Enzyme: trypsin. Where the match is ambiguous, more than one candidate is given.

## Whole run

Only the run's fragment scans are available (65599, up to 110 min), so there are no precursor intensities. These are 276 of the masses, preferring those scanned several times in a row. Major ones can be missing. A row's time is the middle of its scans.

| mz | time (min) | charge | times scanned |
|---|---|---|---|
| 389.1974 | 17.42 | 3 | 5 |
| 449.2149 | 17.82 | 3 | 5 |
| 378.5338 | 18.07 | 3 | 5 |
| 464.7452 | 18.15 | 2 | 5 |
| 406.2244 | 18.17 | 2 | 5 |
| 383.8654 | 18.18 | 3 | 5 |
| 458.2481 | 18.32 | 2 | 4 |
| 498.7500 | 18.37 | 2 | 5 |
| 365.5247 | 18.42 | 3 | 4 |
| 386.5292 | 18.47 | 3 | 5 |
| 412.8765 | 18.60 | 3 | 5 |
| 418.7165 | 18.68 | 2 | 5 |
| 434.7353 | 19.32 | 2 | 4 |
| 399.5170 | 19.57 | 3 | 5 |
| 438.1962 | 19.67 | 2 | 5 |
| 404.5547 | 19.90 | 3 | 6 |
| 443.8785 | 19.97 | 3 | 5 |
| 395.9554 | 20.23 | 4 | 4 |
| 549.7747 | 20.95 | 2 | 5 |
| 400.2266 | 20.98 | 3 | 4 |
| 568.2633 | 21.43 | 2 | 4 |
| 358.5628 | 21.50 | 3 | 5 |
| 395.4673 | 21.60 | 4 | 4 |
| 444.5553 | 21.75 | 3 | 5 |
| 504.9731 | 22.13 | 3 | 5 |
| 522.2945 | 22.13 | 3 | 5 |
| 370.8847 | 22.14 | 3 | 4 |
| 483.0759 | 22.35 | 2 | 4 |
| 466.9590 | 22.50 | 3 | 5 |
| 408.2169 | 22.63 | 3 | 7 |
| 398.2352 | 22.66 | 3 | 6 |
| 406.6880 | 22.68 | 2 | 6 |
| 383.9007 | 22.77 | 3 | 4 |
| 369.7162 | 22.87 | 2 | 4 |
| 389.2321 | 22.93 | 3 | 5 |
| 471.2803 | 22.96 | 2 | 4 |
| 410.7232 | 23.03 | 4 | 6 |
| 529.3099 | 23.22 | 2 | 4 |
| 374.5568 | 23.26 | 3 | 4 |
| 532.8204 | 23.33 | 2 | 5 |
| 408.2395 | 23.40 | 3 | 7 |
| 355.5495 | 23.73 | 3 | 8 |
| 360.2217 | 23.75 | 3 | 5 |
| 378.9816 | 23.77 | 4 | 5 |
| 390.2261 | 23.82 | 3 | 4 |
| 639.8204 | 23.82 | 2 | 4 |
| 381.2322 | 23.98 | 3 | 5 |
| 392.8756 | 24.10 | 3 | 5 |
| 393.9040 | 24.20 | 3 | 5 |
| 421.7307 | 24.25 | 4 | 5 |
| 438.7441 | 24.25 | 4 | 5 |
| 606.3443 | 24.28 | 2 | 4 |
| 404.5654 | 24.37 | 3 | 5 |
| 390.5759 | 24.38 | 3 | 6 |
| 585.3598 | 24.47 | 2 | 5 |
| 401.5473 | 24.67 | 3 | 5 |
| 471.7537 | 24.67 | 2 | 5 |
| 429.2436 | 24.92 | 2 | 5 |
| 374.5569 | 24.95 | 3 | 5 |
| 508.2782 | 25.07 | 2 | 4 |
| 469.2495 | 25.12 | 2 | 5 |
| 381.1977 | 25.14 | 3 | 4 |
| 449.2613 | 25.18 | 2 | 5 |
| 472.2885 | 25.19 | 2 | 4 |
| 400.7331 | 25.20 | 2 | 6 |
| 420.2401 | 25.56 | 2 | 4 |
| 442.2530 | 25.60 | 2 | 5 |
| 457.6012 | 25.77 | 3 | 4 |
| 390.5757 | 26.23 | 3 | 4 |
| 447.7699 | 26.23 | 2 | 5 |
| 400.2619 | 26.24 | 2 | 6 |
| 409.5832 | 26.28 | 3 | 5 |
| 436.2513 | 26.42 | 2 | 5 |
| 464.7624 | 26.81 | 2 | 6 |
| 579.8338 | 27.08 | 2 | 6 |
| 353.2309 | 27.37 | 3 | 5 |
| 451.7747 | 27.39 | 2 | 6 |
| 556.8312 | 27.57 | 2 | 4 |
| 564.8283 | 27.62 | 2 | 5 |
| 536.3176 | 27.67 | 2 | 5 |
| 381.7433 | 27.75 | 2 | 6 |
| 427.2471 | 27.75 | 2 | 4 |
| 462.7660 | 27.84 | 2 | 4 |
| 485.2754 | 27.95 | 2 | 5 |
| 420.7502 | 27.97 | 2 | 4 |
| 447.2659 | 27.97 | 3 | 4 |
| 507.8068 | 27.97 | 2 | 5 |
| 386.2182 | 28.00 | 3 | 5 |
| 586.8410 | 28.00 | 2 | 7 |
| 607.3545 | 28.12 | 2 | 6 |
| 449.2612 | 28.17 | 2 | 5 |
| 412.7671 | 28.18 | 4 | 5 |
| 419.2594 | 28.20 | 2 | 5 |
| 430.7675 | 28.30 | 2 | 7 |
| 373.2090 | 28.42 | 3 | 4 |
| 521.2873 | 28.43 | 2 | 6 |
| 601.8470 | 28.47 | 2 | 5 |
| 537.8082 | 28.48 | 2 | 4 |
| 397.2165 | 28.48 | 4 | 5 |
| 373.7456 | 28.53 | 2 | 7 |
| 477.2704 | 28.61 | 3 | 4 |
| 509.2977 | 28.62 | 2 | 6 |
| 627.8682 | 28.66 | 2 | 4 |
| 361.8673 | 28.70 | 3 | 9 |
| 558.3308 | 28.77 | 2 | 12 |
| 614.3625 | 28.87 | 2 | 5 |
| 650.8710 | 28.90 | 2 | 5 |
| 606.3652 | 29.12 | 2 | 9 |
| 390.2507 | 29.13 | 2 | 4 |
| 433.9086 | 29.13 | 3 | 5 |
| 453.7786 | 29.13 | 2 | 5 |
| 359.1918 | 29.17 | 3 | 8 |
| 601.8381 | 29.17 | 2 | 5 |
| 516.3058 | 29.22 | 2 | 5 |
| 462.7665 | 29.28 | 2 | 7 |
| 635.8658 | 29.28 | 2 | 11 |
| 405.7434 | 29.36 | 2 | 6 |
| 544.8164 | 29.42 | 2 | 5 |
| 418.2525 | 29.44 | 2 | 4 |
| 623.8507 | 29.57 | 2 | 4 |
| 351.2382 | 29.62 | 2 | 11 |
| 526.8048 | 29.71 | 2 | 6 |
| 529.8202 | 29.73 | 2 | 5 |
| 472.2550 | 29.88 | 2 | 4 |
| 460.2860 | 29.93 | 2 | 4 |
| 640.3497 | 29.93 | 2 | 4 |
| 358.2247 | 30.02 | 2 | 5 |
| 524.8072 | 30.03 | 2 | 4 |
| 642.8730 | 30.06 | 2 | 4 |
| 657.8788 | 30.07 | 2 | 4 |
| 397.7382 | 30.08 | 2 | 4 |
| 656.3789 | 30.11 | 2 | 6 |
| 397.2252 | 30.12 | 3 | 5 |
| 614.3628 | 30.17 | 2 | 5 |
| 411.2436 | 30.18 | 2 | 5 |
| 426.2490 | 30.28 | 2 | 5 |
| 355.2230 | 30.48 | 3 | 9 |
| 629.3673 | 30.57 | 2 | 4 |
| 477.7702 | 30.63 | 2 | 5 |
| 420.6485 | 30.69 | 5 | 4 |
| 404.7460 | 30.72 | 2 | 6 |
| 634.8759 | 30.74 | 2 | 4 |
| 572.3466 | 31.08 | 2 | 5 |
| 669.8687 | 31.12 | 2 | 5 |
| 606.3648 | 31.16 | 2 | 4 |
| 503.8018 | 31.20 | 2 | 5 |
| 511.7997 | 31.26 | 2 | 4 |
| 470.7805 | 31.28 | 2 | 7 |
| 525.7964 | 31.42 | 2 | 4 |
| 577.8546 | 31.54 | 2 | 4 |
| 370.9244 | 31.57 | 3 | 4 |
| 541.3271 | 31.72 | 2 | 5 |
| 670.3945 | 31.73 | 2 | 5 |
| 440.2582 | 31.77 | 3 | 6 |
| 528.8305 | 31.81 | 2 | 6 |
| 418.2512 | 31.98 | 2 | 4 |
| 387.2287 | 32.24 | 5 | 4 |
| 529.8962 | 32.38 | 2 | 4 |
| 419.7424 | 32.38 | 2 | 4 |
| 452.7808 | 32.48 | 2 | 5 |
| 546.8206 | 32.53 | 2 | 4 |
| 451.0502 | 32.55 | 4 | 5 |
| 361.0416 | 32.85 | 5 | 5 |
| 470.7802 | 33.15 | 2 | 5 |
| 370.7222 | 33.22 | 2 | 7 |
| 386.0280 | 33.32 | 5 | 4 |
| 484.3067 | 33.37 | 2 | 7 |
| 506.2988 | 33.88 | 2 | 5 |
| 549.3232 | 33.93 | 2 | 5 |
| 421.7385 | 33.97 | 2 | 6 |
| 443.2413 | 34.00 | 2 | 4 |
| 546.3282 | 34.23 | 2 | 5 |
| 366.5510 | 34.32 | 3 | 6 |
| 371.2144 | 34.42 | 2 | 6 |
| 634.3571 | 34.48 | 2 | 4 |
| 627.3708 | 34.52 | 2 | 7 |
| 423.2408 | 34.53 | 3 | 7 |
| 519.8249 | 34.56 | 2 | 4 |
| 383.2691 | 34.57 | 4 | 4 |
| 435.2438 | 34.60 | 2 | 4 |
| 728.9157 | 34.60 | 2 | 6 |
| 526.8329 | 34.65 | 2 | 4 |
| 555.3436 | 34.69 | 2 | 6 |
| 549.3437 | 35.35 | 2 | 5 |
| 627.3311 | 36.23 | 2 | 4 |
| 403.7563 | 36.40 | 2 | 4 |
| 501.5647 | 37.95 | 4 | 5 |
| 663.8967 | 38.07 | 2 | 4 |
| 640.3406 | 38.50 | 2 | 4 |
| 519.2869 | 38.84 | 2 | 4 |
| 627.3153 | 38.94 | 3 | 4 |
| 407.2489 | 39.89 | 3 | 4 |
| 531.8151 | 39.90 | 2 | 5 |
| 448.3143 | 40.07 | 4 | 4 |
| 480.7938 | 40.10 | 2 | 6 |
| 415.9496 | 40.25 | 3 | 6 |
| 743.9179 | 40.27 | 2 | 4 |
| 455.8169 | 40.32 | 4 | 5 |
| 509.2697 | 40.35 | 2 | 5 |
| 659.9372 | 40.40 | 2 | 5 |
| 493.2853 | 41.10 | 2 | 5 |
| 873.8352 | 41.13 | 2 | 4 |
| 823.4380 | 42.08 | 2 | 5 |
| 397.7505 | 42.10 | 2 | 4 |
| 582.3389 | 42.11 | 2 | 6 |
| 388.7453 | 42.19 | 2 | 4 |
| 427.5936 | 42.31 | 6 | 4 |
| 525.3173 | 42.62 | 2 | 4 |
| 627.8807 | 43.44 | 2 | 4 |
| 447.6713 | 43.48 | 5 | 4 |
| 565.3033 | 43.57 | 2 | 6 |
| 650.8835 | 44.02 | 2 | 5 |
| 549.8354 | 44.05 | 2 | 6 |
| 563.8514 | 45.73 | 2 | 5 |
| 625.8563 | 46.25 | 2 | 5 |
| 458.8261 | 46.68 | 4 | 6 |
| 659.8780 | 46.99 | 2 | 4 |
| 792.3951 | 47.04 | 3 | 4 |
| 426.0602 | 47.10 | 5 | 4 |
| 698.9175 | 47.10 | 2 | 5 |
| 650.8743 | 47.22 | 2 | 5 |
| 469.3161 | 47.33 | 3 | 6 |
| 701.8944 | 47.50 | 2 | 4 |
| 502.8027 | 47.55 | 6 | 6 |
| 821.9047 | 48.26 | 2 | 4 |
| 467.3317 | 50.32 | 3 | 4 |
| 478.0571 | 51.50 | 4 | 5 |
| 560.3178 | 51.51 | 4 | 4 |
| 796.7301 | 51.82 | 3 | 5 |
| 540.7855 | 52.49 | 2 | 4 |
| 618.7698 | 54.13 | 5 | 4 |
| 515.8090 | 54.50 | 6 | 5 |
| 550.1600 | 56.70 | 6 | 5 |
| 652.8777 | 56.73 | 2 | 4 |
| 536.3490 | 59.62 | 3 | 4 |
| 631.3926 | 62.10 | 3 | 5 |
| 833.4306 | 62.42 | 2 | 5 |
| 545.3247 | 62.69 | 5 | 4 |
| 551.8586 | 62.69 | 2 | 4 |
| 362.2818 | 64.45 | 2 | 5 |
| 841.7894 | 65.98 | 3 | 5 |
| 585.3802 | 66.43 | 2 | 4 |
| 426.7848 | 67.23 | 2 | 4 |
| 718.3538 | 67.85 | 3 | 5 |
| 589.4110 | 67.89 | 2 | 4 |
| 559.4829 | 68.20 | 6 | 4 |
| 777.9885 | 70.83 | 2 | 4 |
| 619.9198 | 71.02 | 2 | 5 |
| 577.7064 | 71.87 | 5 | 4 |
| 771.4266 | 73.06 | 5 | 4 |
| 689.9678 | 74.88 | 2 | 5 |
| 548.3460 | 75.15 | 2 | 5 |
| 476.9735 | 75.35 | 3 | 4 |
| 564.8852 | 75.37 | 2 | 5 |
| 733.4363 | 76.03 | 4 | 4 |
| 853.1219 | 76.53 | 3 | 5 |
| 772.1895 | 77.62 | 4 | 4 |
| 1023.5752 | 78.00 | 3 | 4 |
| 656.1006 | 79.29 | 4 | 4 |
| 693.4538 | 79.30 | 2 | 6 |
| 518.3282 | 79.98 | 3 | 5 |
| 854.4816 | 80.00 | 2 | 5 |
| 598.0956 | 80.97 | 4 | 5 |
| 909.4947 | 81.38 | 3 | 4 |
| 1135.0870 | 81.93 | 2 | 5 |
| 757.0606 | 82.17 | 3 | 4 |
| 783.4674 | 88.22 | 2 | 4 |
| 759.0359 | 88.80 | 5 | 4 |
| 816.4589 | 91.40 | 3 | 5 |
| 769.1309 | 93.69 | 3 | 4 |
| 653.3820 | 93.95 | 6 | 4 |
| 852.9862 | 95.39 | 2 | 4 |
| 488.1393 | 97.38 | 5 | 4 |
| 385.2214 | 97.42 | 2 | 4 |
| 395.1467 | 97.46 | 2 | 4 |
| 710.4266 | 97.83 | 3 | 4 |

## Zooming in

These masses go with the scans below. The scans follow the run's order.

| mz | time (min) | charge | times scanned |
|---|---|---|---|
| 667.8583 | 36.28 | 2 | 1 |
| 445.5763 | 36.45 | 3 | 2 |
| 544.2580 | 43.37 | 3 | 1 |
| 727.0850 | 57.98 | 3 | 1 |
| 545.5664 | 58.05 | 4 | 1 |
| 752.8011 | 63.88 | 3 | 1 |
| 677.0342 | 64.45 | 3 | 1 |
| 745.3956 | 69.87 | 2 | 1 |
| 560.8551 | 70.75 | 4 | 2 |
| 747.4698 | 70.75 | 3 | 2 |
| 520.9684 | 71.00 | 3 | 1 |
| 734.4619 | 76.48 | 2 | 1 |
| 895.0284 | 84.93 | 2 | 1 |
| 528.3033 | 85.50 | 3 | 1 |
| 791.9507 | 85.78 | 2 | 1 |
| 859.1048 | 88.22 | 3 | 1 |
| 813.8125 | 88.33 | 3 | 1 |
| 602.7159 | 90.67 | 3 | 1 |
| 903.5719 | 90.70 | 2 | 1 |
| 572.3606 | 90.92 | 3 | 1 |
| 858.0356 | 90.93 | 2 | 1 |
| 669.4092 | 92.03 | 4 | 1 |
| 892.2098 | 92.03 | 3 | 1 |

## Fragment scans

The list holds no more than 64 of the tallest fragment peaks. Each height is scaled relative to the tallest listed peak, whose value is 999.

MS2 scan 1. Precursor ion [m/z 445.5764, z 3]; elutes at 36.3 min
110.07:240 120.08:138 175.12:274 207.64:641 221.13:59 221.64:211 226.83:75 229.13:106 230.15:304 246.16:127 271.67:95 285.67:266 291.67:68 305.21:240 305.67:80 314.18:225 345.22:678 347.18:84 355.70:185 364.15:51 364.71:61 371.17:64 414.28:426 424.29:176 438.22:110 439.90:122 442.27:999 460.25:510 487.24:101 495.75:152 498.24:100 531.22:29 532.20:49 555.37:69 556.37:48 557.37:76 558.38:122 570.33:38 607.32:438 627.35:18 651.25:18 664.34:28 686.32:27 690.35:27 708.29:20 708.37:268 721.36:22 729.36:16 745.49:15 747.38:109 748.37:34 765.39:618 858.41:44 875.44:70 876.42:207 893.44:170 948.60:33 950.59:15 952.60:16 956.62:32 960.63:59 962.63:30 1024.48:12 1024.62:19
First choice: [TMTpro]-HQGTFDVAR
Chance of being right: 99%
Matched peaks: imm. H at 110.07, imm. F at 120.08, y1 at 175.12, b1^2 at 221.64, y2-17 at 229.13, y2 at 246.16, b2^2 at 285.67, tag ion at 305.21, b3-17^2 at 305.67, b3^2 at 314.18, y3 at 345.22, b4-18^2 at 355.70, internal TFD at 364.15, b4^2 at 364.71, a1 at 414.28, y8-18^2 at 438.22, precursor-17^3 at 439.90, b1 at 442.27, y4 at 460.25, b6-17^2 at 487.24, b6^2 at 495.75, b2 at 570.33, y5 at 607.32, b3 at 627.35, y6-18 at 690.35, y6 at 708.37, y7-18 at 747.38, y7 at 765.39, y8-18 at 875.44, y8-17 at 876.42, y8 at 893.44

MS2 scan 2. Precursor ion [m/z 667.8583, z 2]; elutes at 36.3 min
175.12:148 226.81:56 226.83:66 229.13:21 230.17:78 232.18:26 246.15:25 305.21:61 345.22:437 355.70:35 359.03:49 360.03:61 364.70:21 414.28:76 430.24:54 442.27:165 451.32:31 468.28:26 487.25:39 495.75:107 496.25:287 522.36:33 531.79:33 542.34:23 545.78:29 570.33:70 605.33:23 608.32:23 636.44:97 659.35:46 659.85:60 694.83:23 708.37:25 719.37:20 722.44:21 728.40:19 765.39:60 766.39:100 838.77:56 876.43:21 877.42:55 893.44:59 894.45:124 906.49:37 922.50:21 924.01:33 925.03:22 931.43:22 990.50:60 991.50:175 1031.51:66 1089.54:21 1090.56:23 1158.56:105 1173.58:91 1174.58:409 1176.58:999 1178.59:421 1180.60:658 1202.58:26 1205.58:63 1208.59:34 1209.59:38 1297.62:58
Same neutral mass as scan 1, in a different charge state and at about the same time. Recurring here: scan 1's b4^2, b6^2, y1, y2, y3, y6, y7 and y8.
First choice: [TMTpro]-HQGTFDVAR
Chance of being right: 99%
Matched peaks: y1 at 175.12, y2-17 at 229.13, y2 at 246.15, tag ion at 305.21, y3 at 345.22, b4-18^2 at 355.70, b4^2 at 364.70, a1 at 414.28, b1 at 442.27, b6^2 at 495.75, a2 at 542.34, b2 at 570.33, precursor-17^2 at 659.35, precursor-17^2+i at 659.85, y6 at 708.37, b4 at 728.40, y7 at 765.39, y8 at 893.44, b6 at 990.50

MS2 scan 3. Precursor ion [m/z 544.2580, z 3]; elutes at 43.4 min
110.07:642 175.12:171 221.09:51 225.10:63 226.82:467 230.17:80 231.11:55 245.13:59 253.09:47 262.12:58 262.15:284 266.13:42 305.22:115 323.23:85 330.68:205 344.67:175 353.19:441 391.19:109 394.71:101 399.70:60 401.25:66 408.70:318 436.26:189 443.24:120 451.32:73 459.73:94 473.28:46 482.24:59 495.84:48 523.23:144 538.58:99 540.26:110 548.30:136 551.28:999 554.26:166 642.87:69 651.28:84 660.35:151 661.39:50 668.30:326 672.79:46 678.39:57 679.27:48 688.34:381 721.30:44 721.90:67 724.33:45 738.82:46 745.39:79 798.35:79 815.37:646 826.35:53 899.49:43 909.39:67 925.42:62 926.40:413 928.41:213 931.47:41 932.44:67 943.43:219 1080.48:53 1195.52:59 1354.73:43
First choice: [TMTpro]-MDHQFNYESR
Chance of being right: 99%
Matched peaks: imm. H at 110.07, y1 at 175.12, internal DH-28 at 225.10, y2-17 at 245.13, internal DH at 253.09, internal FN at 262.12, y2 at 262.15, internal HQ at 266.13, tag ion at 305.22, b3^2 at 344.67, y3 at 391.19, b4-18^2 at 399.70, b4^2 at 408.70, b1 at 436.26, b5^2 at 482.24, precursor-17^3 at 538.58, b2 at 551.28, y4 at 554.26, y5-17 at 651.28, a3 at 660.35, y5 at 668.30, b3 at 688.34, y6-17 at 798.35, y6 at 815.37, y7-18 at 925.42, y7-17 at 926.40, y7 at 943.43, y8 at 1080.48, y9 at 1195.52

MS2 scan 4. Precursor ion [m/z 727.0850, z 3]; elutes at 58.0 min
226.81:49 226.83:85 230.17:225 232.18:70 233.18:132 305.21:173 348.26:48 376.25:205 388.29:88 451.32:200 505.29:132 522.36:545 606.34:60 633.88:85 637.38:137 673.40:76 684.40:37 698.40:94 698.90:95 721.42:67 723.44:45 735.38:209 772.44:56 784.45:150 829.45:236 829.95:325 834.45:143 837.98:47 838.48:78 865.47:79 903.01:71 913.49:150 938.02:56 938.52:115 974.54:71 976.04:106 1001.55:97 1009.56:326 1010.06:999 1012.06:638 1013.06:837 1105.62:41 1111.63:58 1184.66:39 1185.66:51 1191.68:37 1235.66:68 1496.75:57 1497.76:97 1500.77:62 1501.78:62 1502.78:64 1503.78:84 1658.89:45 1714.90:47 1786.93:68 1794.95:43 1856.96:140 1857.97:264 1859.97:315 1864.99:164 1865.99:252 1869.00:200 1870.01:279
First choice: [TMTpro]-AETEVK[TMTpro]EFDAK[TMTpro]
Chance of being right: 99%
Matched peaks: tag ion at 305.21, a1 at 348.26, b1 at 376.25, y1 at 451.32, b2 at 505.29, y2 at 522.36, b3 at 606.34, b6^2 at 633.88, y3 at 637.38, y6^2 at 673.40, b7^2 at 698.40, b7^2+i at 698.90, b4 at 735.38, y4 at 784.45, b9^2 at 829.45, b9^2+i at 829.95, b5 at 834.45, y9^2 at 837.98, y9^2+i at 838.48, y5 at 913.49

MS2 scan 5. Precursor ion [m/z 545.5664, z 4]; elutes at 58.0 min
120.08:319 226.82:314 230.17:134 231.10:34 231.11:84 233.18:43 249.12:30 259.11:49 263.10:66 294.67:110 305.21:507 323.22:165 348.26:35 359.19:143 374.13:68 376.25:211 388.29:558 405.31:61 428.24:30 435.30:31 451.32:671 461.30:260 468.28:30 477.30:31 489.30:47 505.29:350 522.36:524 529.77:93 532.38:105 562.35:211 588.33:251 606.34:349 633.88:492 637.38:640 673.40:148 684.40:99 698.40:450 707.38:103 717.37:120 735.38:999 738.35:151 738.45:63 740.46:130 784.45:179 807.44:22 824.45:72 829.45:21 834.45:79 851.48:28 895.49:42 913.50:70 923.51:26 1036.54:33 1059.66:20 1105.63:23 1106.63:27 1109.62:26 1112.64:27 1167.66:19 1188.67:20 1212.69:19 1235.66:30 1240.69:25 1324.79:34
Same neutral mass as scan 4, at another charge and at about the same time. Shared peaks include scan 4's b7^2, b9^2, y1, y2, y3, y4, y5 and y6^2.
First choice: [TMTpro]-AETEVK[TMTpro]EFDAK[TMTpro]
Chance of being right: 99%
Matched peaks: imm. F at 120.08, internal ET at 231.10, internal FD at 263.10, tag ion at 305.21, a1 at 348.26, b1 at 376.25, y1 at 451.32, a2 at 477.30, b2 at 505.29, y2 at 522.36, internal VK[TMTpro] at 532.38, internal K[TMTpro]E at 562.35, b3-18 at 588.33, b3 at 606.34, b6^2 at 633.88, y3 at 637.38, y6^2 at 673.40, b7^2 at 698.40, a4 at 707.38, b4-18 at 717.37, b4 at 735.38, y4 at 784.45, internal K[TMTpro]EFD at 824.45, b9^2 at 829.45, b5 at 834.45, y5-18 at 895.49, y5 at 913.50

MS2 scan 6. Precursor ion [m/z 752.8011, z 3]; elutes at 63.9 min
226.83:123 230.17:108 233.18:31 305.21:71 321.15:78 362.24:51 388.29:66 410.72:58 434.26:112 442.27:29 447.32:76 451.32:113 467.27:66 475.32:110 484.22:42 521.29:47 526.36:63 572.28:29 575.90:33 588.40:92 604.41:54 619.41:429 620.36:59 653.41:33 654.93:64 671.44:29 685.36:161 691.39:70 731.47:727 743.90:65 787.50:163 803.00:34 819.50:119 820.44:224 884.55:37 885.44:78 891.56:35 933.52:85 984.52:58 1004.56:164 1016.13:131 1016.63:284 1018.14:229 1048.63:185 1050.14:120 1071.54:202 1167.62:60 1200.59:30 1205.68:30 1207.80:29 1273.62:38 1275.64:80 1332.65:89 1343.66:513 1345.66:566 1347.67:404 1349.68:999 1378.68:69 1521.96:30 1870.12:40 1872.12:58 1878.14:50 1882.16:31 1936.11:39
First choice: [TMTpro]-GILM[Oxidation]GGVTGVK[TMTpro]PAK[TMTpro]
Chance of being right: 99%
Matched peaks: tag ion at 305.21, b1 at 362.24, a2 at 447.32, y1 at 451.32, b2 at 475.32, y4^2 at 526.36, y5^2 at 575.90, b3 at 588.40, y6^2 at 604.41, y3 at 619.41, y7^2 at 654.93, b4-64 at 671.44, precursor-64^3 at 731.47, b11^2 at 819.50, b7-64 at 884.55, b10 at 1205.68, y6 at 1207.80, y10 at 1521.96, y13-17 at 1878.14
Likely interfering peptide: [TMTpro]-ESVAELAYYR [z=2] - b2 at 521.29, y4 at 572.28, b3 at 620.36, y5 at 685.36, b4 at 691.39, b5 at 820.44, y7 at 885.44, b6 at 933.52, y8 at 984.52, b7 at 1004.56, y9 at 1071.54, b8 at 1167.62

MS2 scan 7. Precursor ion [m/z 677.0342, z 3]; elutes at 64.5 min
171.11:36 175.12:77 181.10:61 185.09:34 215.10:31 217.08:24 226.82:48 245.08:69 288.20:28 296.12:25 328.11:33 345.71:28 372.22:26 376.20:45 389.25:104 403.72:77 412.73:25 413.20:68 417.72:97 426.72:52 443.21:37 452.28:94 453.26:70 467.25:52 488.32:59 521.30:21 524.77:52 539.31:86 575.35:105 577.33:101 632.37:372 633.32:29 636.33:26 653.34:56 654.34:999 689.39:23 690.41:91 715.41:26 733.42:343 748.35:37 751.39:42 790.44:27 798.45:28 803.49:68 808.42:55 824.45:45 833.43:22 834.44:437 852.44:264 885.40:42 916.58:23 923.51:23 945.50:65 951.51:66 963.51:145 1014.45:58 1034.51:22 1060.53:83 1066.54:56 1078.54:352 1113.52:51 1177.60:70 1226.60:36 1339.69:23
First choice: [TMTpro]-GNTILLVEHDEDTIR
Chance of being right: 99%
Matched peaks: y1 at 175.12, y2 at 288.20, y3-17 at 372.22, y3 at 389.25, y7^2 at 443.21, b3 at 577.33, b9-18^2 at 632.37, y5 at 633.32, b4 at 690.41, y6 at 748.35, b5 at 803.49, y14^2 at 834.44, y7 at 885.40, b6 at 916.58, y8 at 1014.45, y9 at 1113.52, y10 at 1226.60, y11 at 1339.69
Likely interfering peptide: [TMTpro]-FSDPTVDETTGSVTLR [z=3] - y4 at 488.32, b2 at 539.31, y5 at 575.35, b3 at 654.34, y7 at 733.42, b4 at 751.39, b5 at 852.44, b6 at 951.51, y9 at 963.51, b7 at 1066.54, y10 at 1078.54, y11 at 1177.60

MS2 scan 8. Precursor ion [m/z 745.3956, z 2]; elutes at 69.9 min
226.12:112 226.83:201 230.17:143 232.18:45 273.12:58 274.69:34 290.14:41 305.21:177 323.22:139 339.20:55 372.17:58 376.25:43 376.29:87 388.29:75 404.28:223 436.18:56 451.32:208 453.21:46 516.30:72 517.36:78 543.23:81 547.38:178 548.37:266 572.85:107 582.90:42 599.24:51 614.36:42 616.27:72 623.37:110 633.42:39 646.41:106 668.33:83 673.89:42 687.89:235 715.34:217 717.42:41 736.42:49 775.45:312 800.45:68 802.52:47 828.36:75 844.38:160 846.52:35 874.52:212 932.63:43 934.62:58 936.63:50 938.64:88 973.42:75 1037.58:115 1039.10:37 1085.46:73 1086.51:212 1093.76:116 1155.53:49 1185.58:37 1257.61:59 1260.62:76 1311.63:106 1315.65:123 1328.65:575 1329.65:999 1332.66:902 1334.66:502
First choice: [TMTpro]-VLEEVYYDR
Chance of being right: 99%
Matched peaks: y2-17 at 273.12, y2 at 290.14, tag ion at 305.21, internal LEE at 372.17, a1 at 376.29, b1 at 404.28, y3-17 at 436.18, y3 at 453.21, b2 at 517.36, y4-17 at 599.24, y4 at 616.27, b3 at 646.41, y5 at 715.34, b4 at 775.45, y6 at 844.38, a5 at 846.52, b5 at 874.52, y7 at 973.42, b6 at 1037.58, y8 at 1086.51

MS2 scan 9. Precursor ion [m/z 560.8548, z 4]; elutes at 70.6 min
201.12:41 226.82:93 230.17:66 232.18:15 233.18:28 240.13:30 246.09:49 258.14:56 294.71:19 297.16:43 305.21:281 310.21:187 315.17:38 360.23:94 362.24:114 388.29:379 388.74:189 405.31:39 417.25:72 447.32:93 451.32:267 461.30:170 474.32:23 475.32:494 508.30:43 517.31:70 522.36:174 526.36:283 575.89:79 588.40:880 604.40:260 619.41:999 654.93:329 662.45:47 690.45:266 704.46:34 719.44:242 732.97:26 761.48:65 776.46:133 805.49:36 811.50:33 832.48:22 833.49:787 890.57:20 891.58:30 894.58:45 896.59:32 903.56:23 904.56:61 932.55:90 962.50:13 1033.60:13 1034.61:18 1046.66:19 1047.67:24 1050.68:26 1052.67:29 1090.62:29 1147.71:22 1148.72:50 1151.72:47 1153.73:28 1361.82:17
Against scan 6, this peptide measures about 15.99 Da lighter. The peaks in common include that scan's b2, b3, y1, y3, y4^2, y5^2, y6^2 and y7^2. Shifted by that mass, divided by the ion's charge: scan 6's b11^2 to 811.50.
First choice: [TMTpro]-GILMGGVTGVK[TMTpro]PAK[TMTpro]
Chance of being right: 99%
Matched peaks: internal VT at 201.12, internal GVT-18 at 240.13, internal MGG at 246.09, internal GVT at 258.14, tag ion at 305.21, y3^2 at 310.21, internal GGVT at 315.17, b1 at 362.24, a2 at 447.32, y1 at 451.32, b2 at 475.32, y2 at 522.36, y4^2 at 526.36, y5^2 at 575.89, b3 at 588.40, y6^2 at 604.40, y3 at 619.41, y7^2 at 654.93, internal TGVK[TMTpro] at 690.45, y8^2 at 704.46, b4 at 719.44, y9^2 at 732.97, y10^2 at 761.48, b5 at 776.46, a6 at 805.49, b11^2 at 811.50, b6 at 833.49, a7 at 904.56, b7 at 932.55, b8 at 1033.60, b9 at 1090.62

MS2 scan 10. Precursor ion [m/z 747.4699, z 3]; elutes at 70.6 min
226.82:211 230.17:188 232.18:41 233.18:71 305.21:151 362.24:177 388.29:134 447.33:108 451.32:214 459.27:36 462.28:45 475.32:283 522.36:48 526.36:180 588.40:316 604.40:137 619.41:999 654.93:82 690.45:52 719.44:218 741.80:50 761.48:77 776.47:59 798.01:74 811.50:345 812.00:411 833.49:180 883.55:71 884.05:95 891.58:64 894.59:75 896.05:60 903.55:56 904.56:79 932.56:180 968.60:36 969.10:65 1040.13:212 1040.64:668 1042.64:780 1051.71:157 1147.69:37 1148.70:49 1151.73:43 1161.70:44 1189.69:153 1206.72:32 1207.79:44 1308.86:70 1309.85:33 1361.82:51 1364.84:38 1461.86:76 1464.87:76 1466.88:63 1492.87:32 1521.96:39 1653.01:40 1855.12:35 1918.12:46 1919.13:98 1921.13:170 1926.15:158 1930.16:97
The same neutral mass as scan 9, at another charge and at about the same time. Recurring here: that scan's b11^2, y1, y2, y3, y4^2, y6^2, y7^2 and y10^2.
First choice: [TMTpro]-GILMGGVTGVK[TMTpro]PAK[TMTpro]
Chance of being right: 99%
Matched peaks: tag ion at 305.21, b1 at 362.24, a2 at 447.33, y1 at 451.32, b2 at 475.32, y2 at 522.36, y4^2 at 526.36, b3 at 588.40, y6^2 at 604.40, y3 at 619.41, y7^2 at 654.93, internal TGVK[TMTpro] at 690.45, b4 at 719.44, precursor-17^3 at 741.80, y10^2 at 761.48, b5 at 776.47, b11^2 at 811.50, b11^2+i at 812.00, b6 at 833.49, y12^2 at 883.55, y12^2+i at 884.05, a7 at 904.56, b7 at 932.56, y4 at 1051.71, a10 at 1161.70, b10 at 1189.69, y6 at 1207.79, y10 at 1521.96, y11 at 1653.01

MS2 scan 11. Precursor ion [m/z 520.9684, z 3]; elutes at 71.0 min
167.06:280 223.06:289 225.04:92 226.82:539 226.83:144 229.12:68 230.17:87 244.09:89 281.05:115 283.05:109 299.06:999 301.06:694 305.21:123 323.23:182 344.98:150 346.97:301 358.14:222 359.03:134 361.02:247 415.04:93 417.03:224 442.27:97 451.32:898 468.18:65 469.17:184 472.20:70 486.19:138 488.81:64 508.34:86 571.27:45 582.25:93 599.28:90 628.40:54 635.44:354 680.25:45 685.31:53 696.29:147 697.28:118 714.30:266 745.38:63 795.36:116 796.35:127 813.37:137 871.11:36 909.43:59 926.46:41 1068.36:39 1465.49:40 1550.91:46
First choice: QNDQIDVLLAK[TMTpro]
Chance of being right: 99%
Matched peaks: tag ion at 305.21, b3 at 358.14, y1 at 451.32, b4-18 at 468.18, b4-17 at 469.17, internal DQID at 472.20, b4 at 486.19, b5-17 at 582.25, b5 at 599.28, y3 at 635.44, b6-18 at 696.29, b6-17 at 697.28, b6 at 714.30, b7-18 at 795.36, b7-17 at 796.35, b7 at 813.37, b8-17 at 909.43, b8 at 926.46

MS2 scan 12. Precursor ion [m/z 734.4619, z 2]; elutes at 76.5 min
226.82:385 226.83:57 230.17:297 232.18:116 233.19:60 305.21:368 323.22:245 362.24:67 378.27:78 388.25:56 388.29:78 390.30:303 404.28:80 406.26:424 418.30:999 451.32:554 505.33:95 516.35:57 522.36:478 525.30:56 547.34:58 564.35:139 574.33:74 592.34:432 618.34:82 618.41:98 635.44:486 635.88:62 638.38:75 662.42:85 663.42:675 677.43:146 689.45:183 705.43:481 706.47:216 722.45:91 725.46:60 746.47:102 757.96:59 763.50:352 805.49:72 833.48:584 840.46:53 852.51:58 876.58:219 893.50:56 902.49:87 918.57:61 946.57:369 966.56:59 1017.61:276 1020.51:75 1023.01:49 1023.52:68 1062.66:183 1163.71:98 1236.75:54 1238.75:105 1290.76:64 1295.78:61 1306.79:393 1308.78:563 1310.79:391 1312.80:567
First choice: [TMTpro]-TWIQLAK[TMTpro]
Chance of being right: 99%
Matched peaks: tag ion at 305.21, a1 at 378.27, b1 at 406.26, y1 at 451.32, y2-17 at 505.33, y2 at 522.36, a2 at 564.35, b2-18 at 574.33, b2 at 592.34, y3-17 at 618.41, y3 at 635.44, a3 at 677.43, b3 at 705.43, precursor-18^2 at 725.46, y4-17 at 746.47, y4 at 763.50, a4 at 805.49, b4 at 833.48, y5 at 876.58, a5 at 918.57, b5 at 946.57, b6 at 1017.61, y6 at 1062.66

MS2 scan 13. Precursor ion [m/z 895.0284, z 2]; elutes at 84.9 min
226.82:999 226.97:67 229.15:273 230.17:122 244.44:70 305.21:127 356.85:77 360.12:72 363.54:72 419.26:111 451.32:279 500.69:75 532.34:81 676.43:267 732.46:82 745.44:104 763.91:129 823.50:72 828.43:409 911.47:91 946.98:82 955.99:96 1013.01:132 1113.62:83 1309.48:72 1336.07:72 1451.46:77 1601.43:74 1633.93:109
First choice: [TMTpro]-NISLSFFPGAK[TMTpro]
Chance of being right: 99%
Matched peaks: tag ion at 305.21, b1 at 419.26, y1 at 451.32, b2 at 532.34, y4 at 676.43, b4 at 732.46, y5 at 823.50, b7 at 1113.62

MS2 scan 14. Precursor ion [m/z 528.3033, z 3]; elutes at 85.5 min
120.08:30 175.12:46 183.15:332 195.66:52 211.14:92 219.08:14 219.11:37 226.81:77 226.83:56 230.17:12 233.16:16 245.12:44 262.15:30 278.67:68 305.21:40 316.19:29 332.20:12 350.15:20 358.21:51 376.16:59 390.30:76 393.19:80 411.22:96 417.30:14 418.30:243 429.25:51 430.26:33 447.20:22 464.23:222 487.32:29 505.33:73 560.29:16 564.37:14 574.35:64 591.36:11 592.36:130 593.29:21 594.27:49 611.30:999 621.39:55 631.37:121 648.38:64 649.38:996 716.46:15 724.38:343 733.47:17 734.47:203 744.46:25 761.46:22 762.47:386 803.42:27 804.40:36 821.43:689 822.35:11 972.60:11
First choice: [TMTpro]-ISSGLPIFAMSR
Chance of being right: 99%
Matched peaks: imm. F at 120.08, y1 at 175.12, internal LP-28 at 183.15, internal LP at 211.14, internal MS at 219.08, internal FA at 219.11, y2-17 at 245.12, y2 at 262.15, tag ion at 305.21, internal IFA at 332.20, internal FAM at 350.15, internal PIF at 358.21, y3-17 at 376.16, a1 at 390.30, y3 at 393.19, y7^2 at 411.22, b1 at 418.30, internal PIFA at 429.25, y4-17 at 447.20, y4 at 464.23, b2-18 at 487.32, b2 at 505.33, internal PIFAM at 560.29, a3 at 564.37, b3-18 at 574.35, b3 at 592.36, y5-18 at 593.29, y5-17 at 594.27, y5 at 611.30, a4 at 621.39, b4-18 at 631.37, b4 at 649.38, y6 at 724.38, a5 at 734.47, b5-18 at 744.46, b5 at 762.47, y7-18 at 803.42, y7-17 at 804.40, y7 at 821.43, b7 at 972.60

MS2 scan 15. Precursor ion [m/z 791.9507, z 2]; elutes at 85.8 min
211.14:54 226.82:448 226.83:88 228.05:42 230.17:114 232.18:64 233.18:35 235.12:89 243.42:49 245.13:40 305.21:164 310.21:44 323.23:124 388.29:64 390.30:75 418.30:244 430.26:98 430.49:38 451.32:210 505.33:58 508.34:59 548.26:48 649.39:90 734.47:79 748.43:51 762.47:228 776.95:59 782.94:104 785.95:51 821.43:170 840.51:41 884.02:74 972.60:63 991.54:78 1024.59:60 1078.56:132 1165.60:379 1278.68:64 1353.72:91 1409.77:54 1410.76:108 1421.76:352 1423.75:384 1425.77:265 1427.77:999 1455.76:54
Same neutral mass as scan 14, in a different charge state and at about the same time. The peaks in common include scan 14's b1, b2, b4, b5, b7 and y7.
First choice: [TMTpro]-ISSGLPIFAMSR
Chance of being right: 99%
Matched peaks: y2-17 at 245.13, tag ion at 305.21, a1 at 390.30, b1 at 418.30, b2 at 505.33, b4 at 649.39, a5 at 734.47, b5 at 762.47, precursor-18^2 at 782.94, y7 at 821.43, b7 at 972.60, y9 at 991.54, y10 at 1078.56, y11 at 1165.60

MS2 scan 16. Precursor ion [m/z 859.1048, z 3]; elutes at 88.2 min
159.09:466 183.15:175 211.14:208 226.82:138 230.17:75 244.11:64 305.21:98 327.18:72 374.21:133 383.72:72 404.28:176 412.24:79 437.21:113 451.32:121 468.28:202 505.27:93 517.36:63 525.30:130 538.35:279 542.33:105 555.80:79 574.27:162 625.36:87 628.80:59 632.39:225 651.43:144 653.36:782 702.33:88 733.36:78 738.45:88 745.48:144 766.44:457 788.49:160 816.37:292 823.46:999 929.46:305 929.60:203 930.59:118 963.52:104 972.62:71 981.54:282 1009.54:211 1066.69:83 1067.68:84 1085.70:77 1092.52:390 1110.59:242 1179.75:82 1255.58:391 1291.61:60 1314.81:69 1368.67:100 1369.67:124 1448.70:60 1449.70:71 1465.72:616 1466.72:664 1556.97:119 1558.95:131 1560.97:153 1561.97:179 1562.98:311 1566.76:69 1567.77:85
First choice: [TMTpro]-YGQLGWTPLYYLNQHFDR
Chance of being right: 99%
Matched peaks: imm. W at 159.09, internal PL-28 at 183.15, internal PL at 211.14, internal GW at 244.11, tag ion at 305.21, internal PLY at 374.21, y3 at 437.21, b1 at 468.28, b2 at 525.30, y4 at 574.27, a3 at 625.36, b3 at 653.36, y5 at 702.33, y11^2 at 733.36, a4 at 738.45, b4 at 766.44, y6 at 816.37, b5 at 823.46, y7 at 929.46, a6 at 981.54, b6 at 1009.54, y8 at 1092.52, b7 at 1110.59, y9 at 1255.58, y10 at 1368.67, y10+i at 1369.67, y11-17 at 1448.70, y11-17+i at 1449.70, y11 at 1465.72, y11+i at 1466.72, y12 at 1566.76, y12+i at 1567.77
Likely interfering peptide: [TMTpro]-VLDLIAHISK[TMTpro] [z=2] - y1 at 451.32, b2 at 517.36, y2 at 538.35, b3 at 632.39, y3 at 651.43, y4 at 788.49, b6 at 929.60, y6 at 972.62, y7 at 1085.70, b8 at 1179.75

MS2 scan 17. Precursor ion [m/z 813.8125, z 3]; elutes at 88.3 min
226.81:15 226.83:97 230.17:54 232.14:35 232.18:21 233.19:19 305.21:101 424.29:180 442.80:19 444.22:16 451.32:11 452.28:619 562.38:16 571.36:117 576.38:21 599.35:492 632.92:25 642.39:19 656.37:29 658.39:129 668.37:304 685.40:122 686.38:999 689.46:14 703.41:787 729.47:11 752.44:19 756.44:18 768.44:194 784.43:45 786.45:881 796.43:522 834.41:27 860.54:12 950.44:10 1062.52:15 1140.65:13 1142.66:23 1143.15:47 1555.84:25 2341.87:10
First choice: [TMTpro]-FK[TMTpro]PGLILLDNYLPDGR
Chance of being right: 99%
Matched peaks: y2 at 232.14, tag ion at 305.21, a1 at 424.29, b2^2 at 442.80, y4 at 444.22, b1 at 452.28, b5^2 at 576.38, b6^2 at 632.92, b7^2 at 689.46, y7 at 834.41, b10^2 at 860.54, y9 at 1062.52, y14 at 1555.84

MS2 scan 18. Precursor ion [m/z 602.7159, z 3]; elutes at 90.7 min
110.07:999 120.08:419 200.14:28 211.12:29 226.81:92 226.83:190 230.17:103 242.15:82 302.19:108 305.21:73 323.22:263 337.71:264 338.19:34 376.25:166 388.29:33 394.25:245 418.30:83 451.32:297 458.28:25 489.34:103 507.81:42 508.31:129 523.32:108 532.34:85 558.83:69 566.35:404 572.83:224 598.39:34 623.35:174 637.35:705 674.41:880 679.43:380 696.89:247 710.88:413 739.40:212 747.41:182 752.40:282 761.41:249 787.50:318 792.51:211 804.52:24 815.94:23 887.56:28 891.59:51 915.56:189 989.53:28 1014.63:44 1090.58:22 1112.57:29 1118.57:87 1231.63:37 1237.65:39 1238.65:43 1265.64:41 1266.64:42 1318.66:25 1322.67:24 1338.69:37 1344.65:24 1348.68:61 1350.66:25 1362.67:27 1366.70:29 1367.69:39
First choice: [TMTpro]-INAALQVILDK[TMTpro]
Chance of being right: 99%
Matched peaks: tag ion at 305.21, b1 at 418.30, y1 at 451.32, b2 at 532.34, y2 at 566.35, b4 at 674.41, y3 at 679.43, b5 at 787.50, y4 at 792.51, a6 at 887.56, y5 at 891.59, b6 at 915.56, b7 at 1014.63

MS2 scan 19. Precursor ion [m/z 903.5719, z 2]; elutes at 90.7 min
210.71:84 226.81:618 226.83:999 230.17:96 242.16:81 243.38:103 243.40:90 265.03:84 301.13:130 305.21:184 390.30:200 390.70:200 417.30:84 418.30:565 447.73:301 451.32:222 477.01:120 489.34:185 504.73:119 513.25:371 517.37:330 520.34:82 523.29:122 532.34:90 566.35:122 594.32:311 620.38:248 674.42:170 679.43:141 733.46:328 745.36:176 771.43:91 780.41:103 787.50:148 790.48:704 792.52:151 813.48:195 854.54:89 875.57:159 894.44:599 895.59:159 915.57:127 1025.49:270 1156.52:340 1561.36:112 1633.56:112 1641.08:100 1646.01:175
Same neutral mass as scan 18, at another charge and at about the same time. The peaks in common include scan 18's b2, b4, b5, b6, y1, y2, y3 and y4.
First choice: [TMTpro]-INAALQVILDK[TMTpro]
Chance of being right: 99%
Matched peaks: tag ion at 305.21, a1 at 390.30, b1 at 418.30, y1 at 451.32, b2 at 532.34, y2 at 566.35, b4 at 674.42, y3 at 679.43, b5 at 787.50, y4 at 792.52, b6 at 915.57

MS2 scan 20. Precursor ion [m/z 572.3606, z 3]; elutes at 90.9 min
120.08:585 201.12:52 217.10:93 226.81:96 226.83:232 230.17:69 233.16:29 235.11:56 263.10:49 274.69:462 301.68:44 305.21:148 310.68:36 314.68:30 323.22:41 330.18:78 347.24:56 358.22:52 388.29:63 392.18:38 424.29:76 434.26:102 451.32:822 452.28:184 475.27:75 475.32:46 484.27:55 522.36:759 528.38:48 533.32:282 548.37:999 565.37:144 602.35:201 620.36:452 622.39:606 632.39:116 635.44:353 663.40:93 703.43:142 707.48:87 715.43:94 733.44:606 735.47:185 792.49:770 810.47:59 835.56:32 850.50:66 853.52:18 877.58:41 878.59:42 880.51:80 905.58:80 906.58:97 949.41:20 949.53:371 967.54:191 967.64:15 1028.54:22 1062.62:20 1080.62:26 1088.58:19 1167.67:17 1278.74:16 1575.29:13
First choice: [TMTpro]-EVSLFSILAK[TMTpro]
Chance of being right: 99%
Matched peaks: imm. F at 120.08, internal SL at 201.12, internal FS-18 at 217.10, internal FS at 235.11, tag ion at 305.21, b1 at 434.26, y1 at 451.32, y2 at 522.36, b2 at 533.32, b3-18 at 602.35, b3 at 620.36, y3 at 635.44, b4-18 at 715.43, b4 at 733.44, y5 at 835.56, b5 at 880.51, b6-18 at 949.53, b6 at 967.54, b7-18 at 1062.62, b7 at 1080.62

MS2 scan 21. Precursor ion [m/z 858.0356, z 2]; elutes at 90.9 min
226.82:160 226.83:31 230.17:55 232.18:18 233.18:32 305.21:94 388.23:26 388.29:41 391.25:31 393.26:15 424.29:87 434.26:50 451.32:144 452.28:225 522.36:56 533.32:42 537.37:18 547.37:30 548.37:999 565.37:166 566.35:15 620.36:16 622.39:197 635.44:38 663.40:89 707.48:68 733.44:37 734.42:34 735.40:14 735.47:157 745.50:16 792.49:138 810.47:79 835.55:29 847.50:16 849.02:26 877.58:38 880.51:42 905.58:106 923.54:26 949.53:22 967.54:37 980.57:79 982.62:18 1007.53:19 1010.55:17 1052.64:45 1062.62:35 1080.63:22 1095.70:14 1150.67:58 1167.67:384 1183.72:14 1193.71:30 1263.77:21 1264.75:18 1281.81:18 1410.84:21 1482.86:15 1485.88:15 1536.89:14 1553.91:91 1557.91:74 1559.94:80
The same neutral mass as scan 20, at another charge and at about the same time. Shared peaks include scan 20's b4, b5, b6, b7, y1, y2, y3 and y5.
First choice: [TMTpro]-EVSLFSILAK[TMTpro]
Chance of being right: 90%
Matched peaks: tag ion at 305.21, b1 at 434.26, y1 at 451.32, y2 at 522.36, b2 at 533.32, b3 at 620.36, y3 at 635.44, b4 at 733.44, y5 at 835.55, precursor-18^2 at 849.02, b5 at 880.51, b6-18 at 949.53, b6 at 967.54, y6 at 982.62, b7-18 at 1062.62, b7 at 1080.63, y7 at 1095.70, b8 at 1193.71, b9 at 1264.75, y9 at 1281.81

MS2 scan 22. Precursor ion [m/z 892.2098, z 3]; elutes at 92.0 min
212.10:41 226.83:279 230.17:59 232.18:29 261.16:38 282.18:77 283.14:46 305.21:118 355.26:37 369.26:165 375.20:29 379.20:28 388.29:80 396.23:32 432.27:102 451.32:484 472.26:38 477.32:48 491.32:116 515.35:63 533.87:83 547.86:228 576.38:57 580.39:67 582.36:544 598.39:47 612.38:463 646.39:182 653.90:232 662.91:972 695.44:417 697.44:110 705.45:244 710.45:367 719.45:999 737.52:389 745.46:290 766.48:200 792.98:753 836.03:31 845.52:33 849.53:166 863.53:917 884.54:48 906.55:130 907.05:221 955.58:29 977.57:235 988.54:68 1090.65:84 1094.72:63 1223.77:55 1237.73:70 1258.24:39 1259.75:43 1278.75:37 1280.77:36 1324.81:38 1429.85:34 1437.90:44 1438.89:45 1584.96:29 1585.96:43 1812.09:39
First choice: [TMTpro]-K[TMTpro]PFIETLFLNPALMK[TMTpro]
Chance of being right: 99%
Matched peaks: internal NP at 212.10, internal FI at 261.16, internal PAL at 282.18, internal NPA at 283.14, tag ion at 305.21, b1^2 at 369.26, internal FLN at 375.20, internal LNPA at 396.23, y5^2 at 432.27, y1 at 451.32, b3^2 at 491.32, b4^2 at 547.86, y2 at 582.36, b5^2 at 612.38, b6-18^2 at 653.90, b6^2 at 662.91, y3 at 695.44, b7-18^2 at 710.45, b7^2 at 719.45, b1 at 737.52, y4 at 766.48, b8^2 at 792.98, b9^2 at 849.53, y5 at 863.53, b10^2 at 906.55, b10^2+i at 907.05, y6 at 977.57, y7 at 1090.65, b4 at 1094.72, b5 at 1223.77, y8 at 1237.73, b6 at 1324.81, b7 at 1437.90, b7+i at 1438.89, b8 at 1584.96, b8+i at 1585.96, b10 at 1812.09

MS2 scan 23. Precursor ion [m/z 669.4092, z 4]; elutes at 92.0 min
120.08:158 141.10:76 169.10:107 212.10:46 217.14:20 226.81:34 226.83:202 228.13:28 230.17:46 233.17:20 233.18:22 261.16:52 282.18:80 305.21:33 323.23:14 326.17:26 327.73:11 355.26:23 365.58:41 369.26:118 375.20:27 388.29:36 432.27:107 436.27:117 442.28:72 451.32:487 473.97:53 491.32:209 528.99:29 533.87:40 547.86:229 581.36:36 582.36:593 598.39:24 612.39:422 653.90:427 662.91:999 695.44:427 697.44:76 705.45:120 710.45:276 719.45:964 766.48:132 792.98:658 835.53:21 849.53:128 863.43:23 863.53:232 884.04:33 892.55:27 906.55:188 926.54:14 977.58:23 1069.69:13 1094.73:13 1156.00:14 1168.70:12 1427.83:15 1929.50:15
The same neutral mass as scan 22, at another charge and at about the same time. Shared peaks include scan 22's b10^2, y1, y2, y3, y4, y5, y5^2 and y6.
First choice: [TMTpro]-K[TMTpro]PFIETLFLNPALMK[TMTpro]
Chance of being right: 99%
Matched peaks: imm. F at 120.08, internal PA-28 at 141.10, internal PA at 169.10, internal NP at 212.10, internal LN at 228.13, internal FI-28 at 233.17, internal FI at 261.16, internal PAL at 282.18, tag ion at 305.21, b1^2 at 369.26, internal FLN at 375.20, y5^2 at 432.27, y1 at 451.32, b3^2 at 491.32, b4^2 at 547.86, y2 at 582.36, b5^2 at 612.39, b6-18^2 at 653.90, b6^2 at 662.91, y3 at 695.44, b7-18^2 at 710.45, b7^2 at 719.45, y4 at 766.48, b8^2 at 792.98, b9^2 at 849.53, y5 at 863.53, b10^2 at 906.55, y6 at 977.58

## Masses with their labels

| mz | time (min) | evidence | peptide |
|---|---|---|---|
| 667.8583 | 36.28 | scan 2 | [TMTpro]-HQGTFDVAR |
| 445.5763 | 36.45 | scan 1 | [TMTpro]-HQGTFDVAR |
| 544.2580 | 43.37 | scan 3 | [TMTpro]-MDHQFNYESR |
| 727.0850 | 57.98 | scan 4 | [TMTpro]-AETEVK[TMTpro]EFDAK[TMTpro] |
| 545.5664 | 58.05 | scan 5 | [TMTpro]-AETEVK[TMTpro]EFDAK[TMTpro] |
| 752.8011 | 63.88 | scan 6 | [TMTpro]-GILM[Oxidation]GGVTGVK[TMTpro]PAK[TMTpro] |
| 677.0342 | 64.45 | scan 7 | [TMTpro]-GNTILLVEHDEDTIR |
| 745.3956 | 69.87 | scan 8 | [TMTpro]-VLEEVYYDR |
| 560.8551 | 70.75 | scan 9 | [TMTpro]-GILMGGVTGVK[TMTpro]PAK[TMTpro] |
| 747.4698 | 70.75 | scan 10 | [TMTpro]-GILMGGVTGVK[TMTpro]PAK[TMTpro] |
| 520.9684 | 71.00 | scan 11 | QNDQIDVLLAK[TMTpro] |
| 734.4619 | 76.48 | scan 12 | [TMTpro]-TWIQLAK[TMTpro] |
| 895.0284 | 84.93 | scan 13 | [TMTpro]-NISLSFFPGAK[TMTpro] |
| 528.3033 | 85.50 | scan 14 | [TMTpro]-ISSGLPIFAMSR |
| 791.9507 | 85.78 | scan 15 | [TMTpro]-ISSGLPIFAMSR |
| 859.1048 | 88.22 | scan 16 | [TMTpro]-YGQLGWTPLYYLNQHFDR |
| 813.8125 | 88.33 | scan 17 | [TMTpro]-FK[TMTpro]PGLILLDNYLPDGR |
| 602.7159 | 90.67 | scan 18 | [TMTpro]-INAALQVILDK[TMTpro] |
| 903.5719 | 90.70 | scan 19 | [TMTpro]-INAALQVILDK[TMTpro] |
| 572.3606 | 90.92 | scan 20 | [TMTpro]-EVSLFSILAK[TMTpro] |
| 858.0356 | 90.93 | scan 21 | [TMTpro]-EVSLFSILAK[TMTpro] |
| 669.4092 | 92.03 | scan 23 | [TMTpro]-K[TMTpro]PFIETLFLNPALMK[TMTpro] |
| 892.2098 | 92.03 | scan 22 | [TMTpro]-K[TMTpro]PFIETLFLNPALMK[TMTpro] |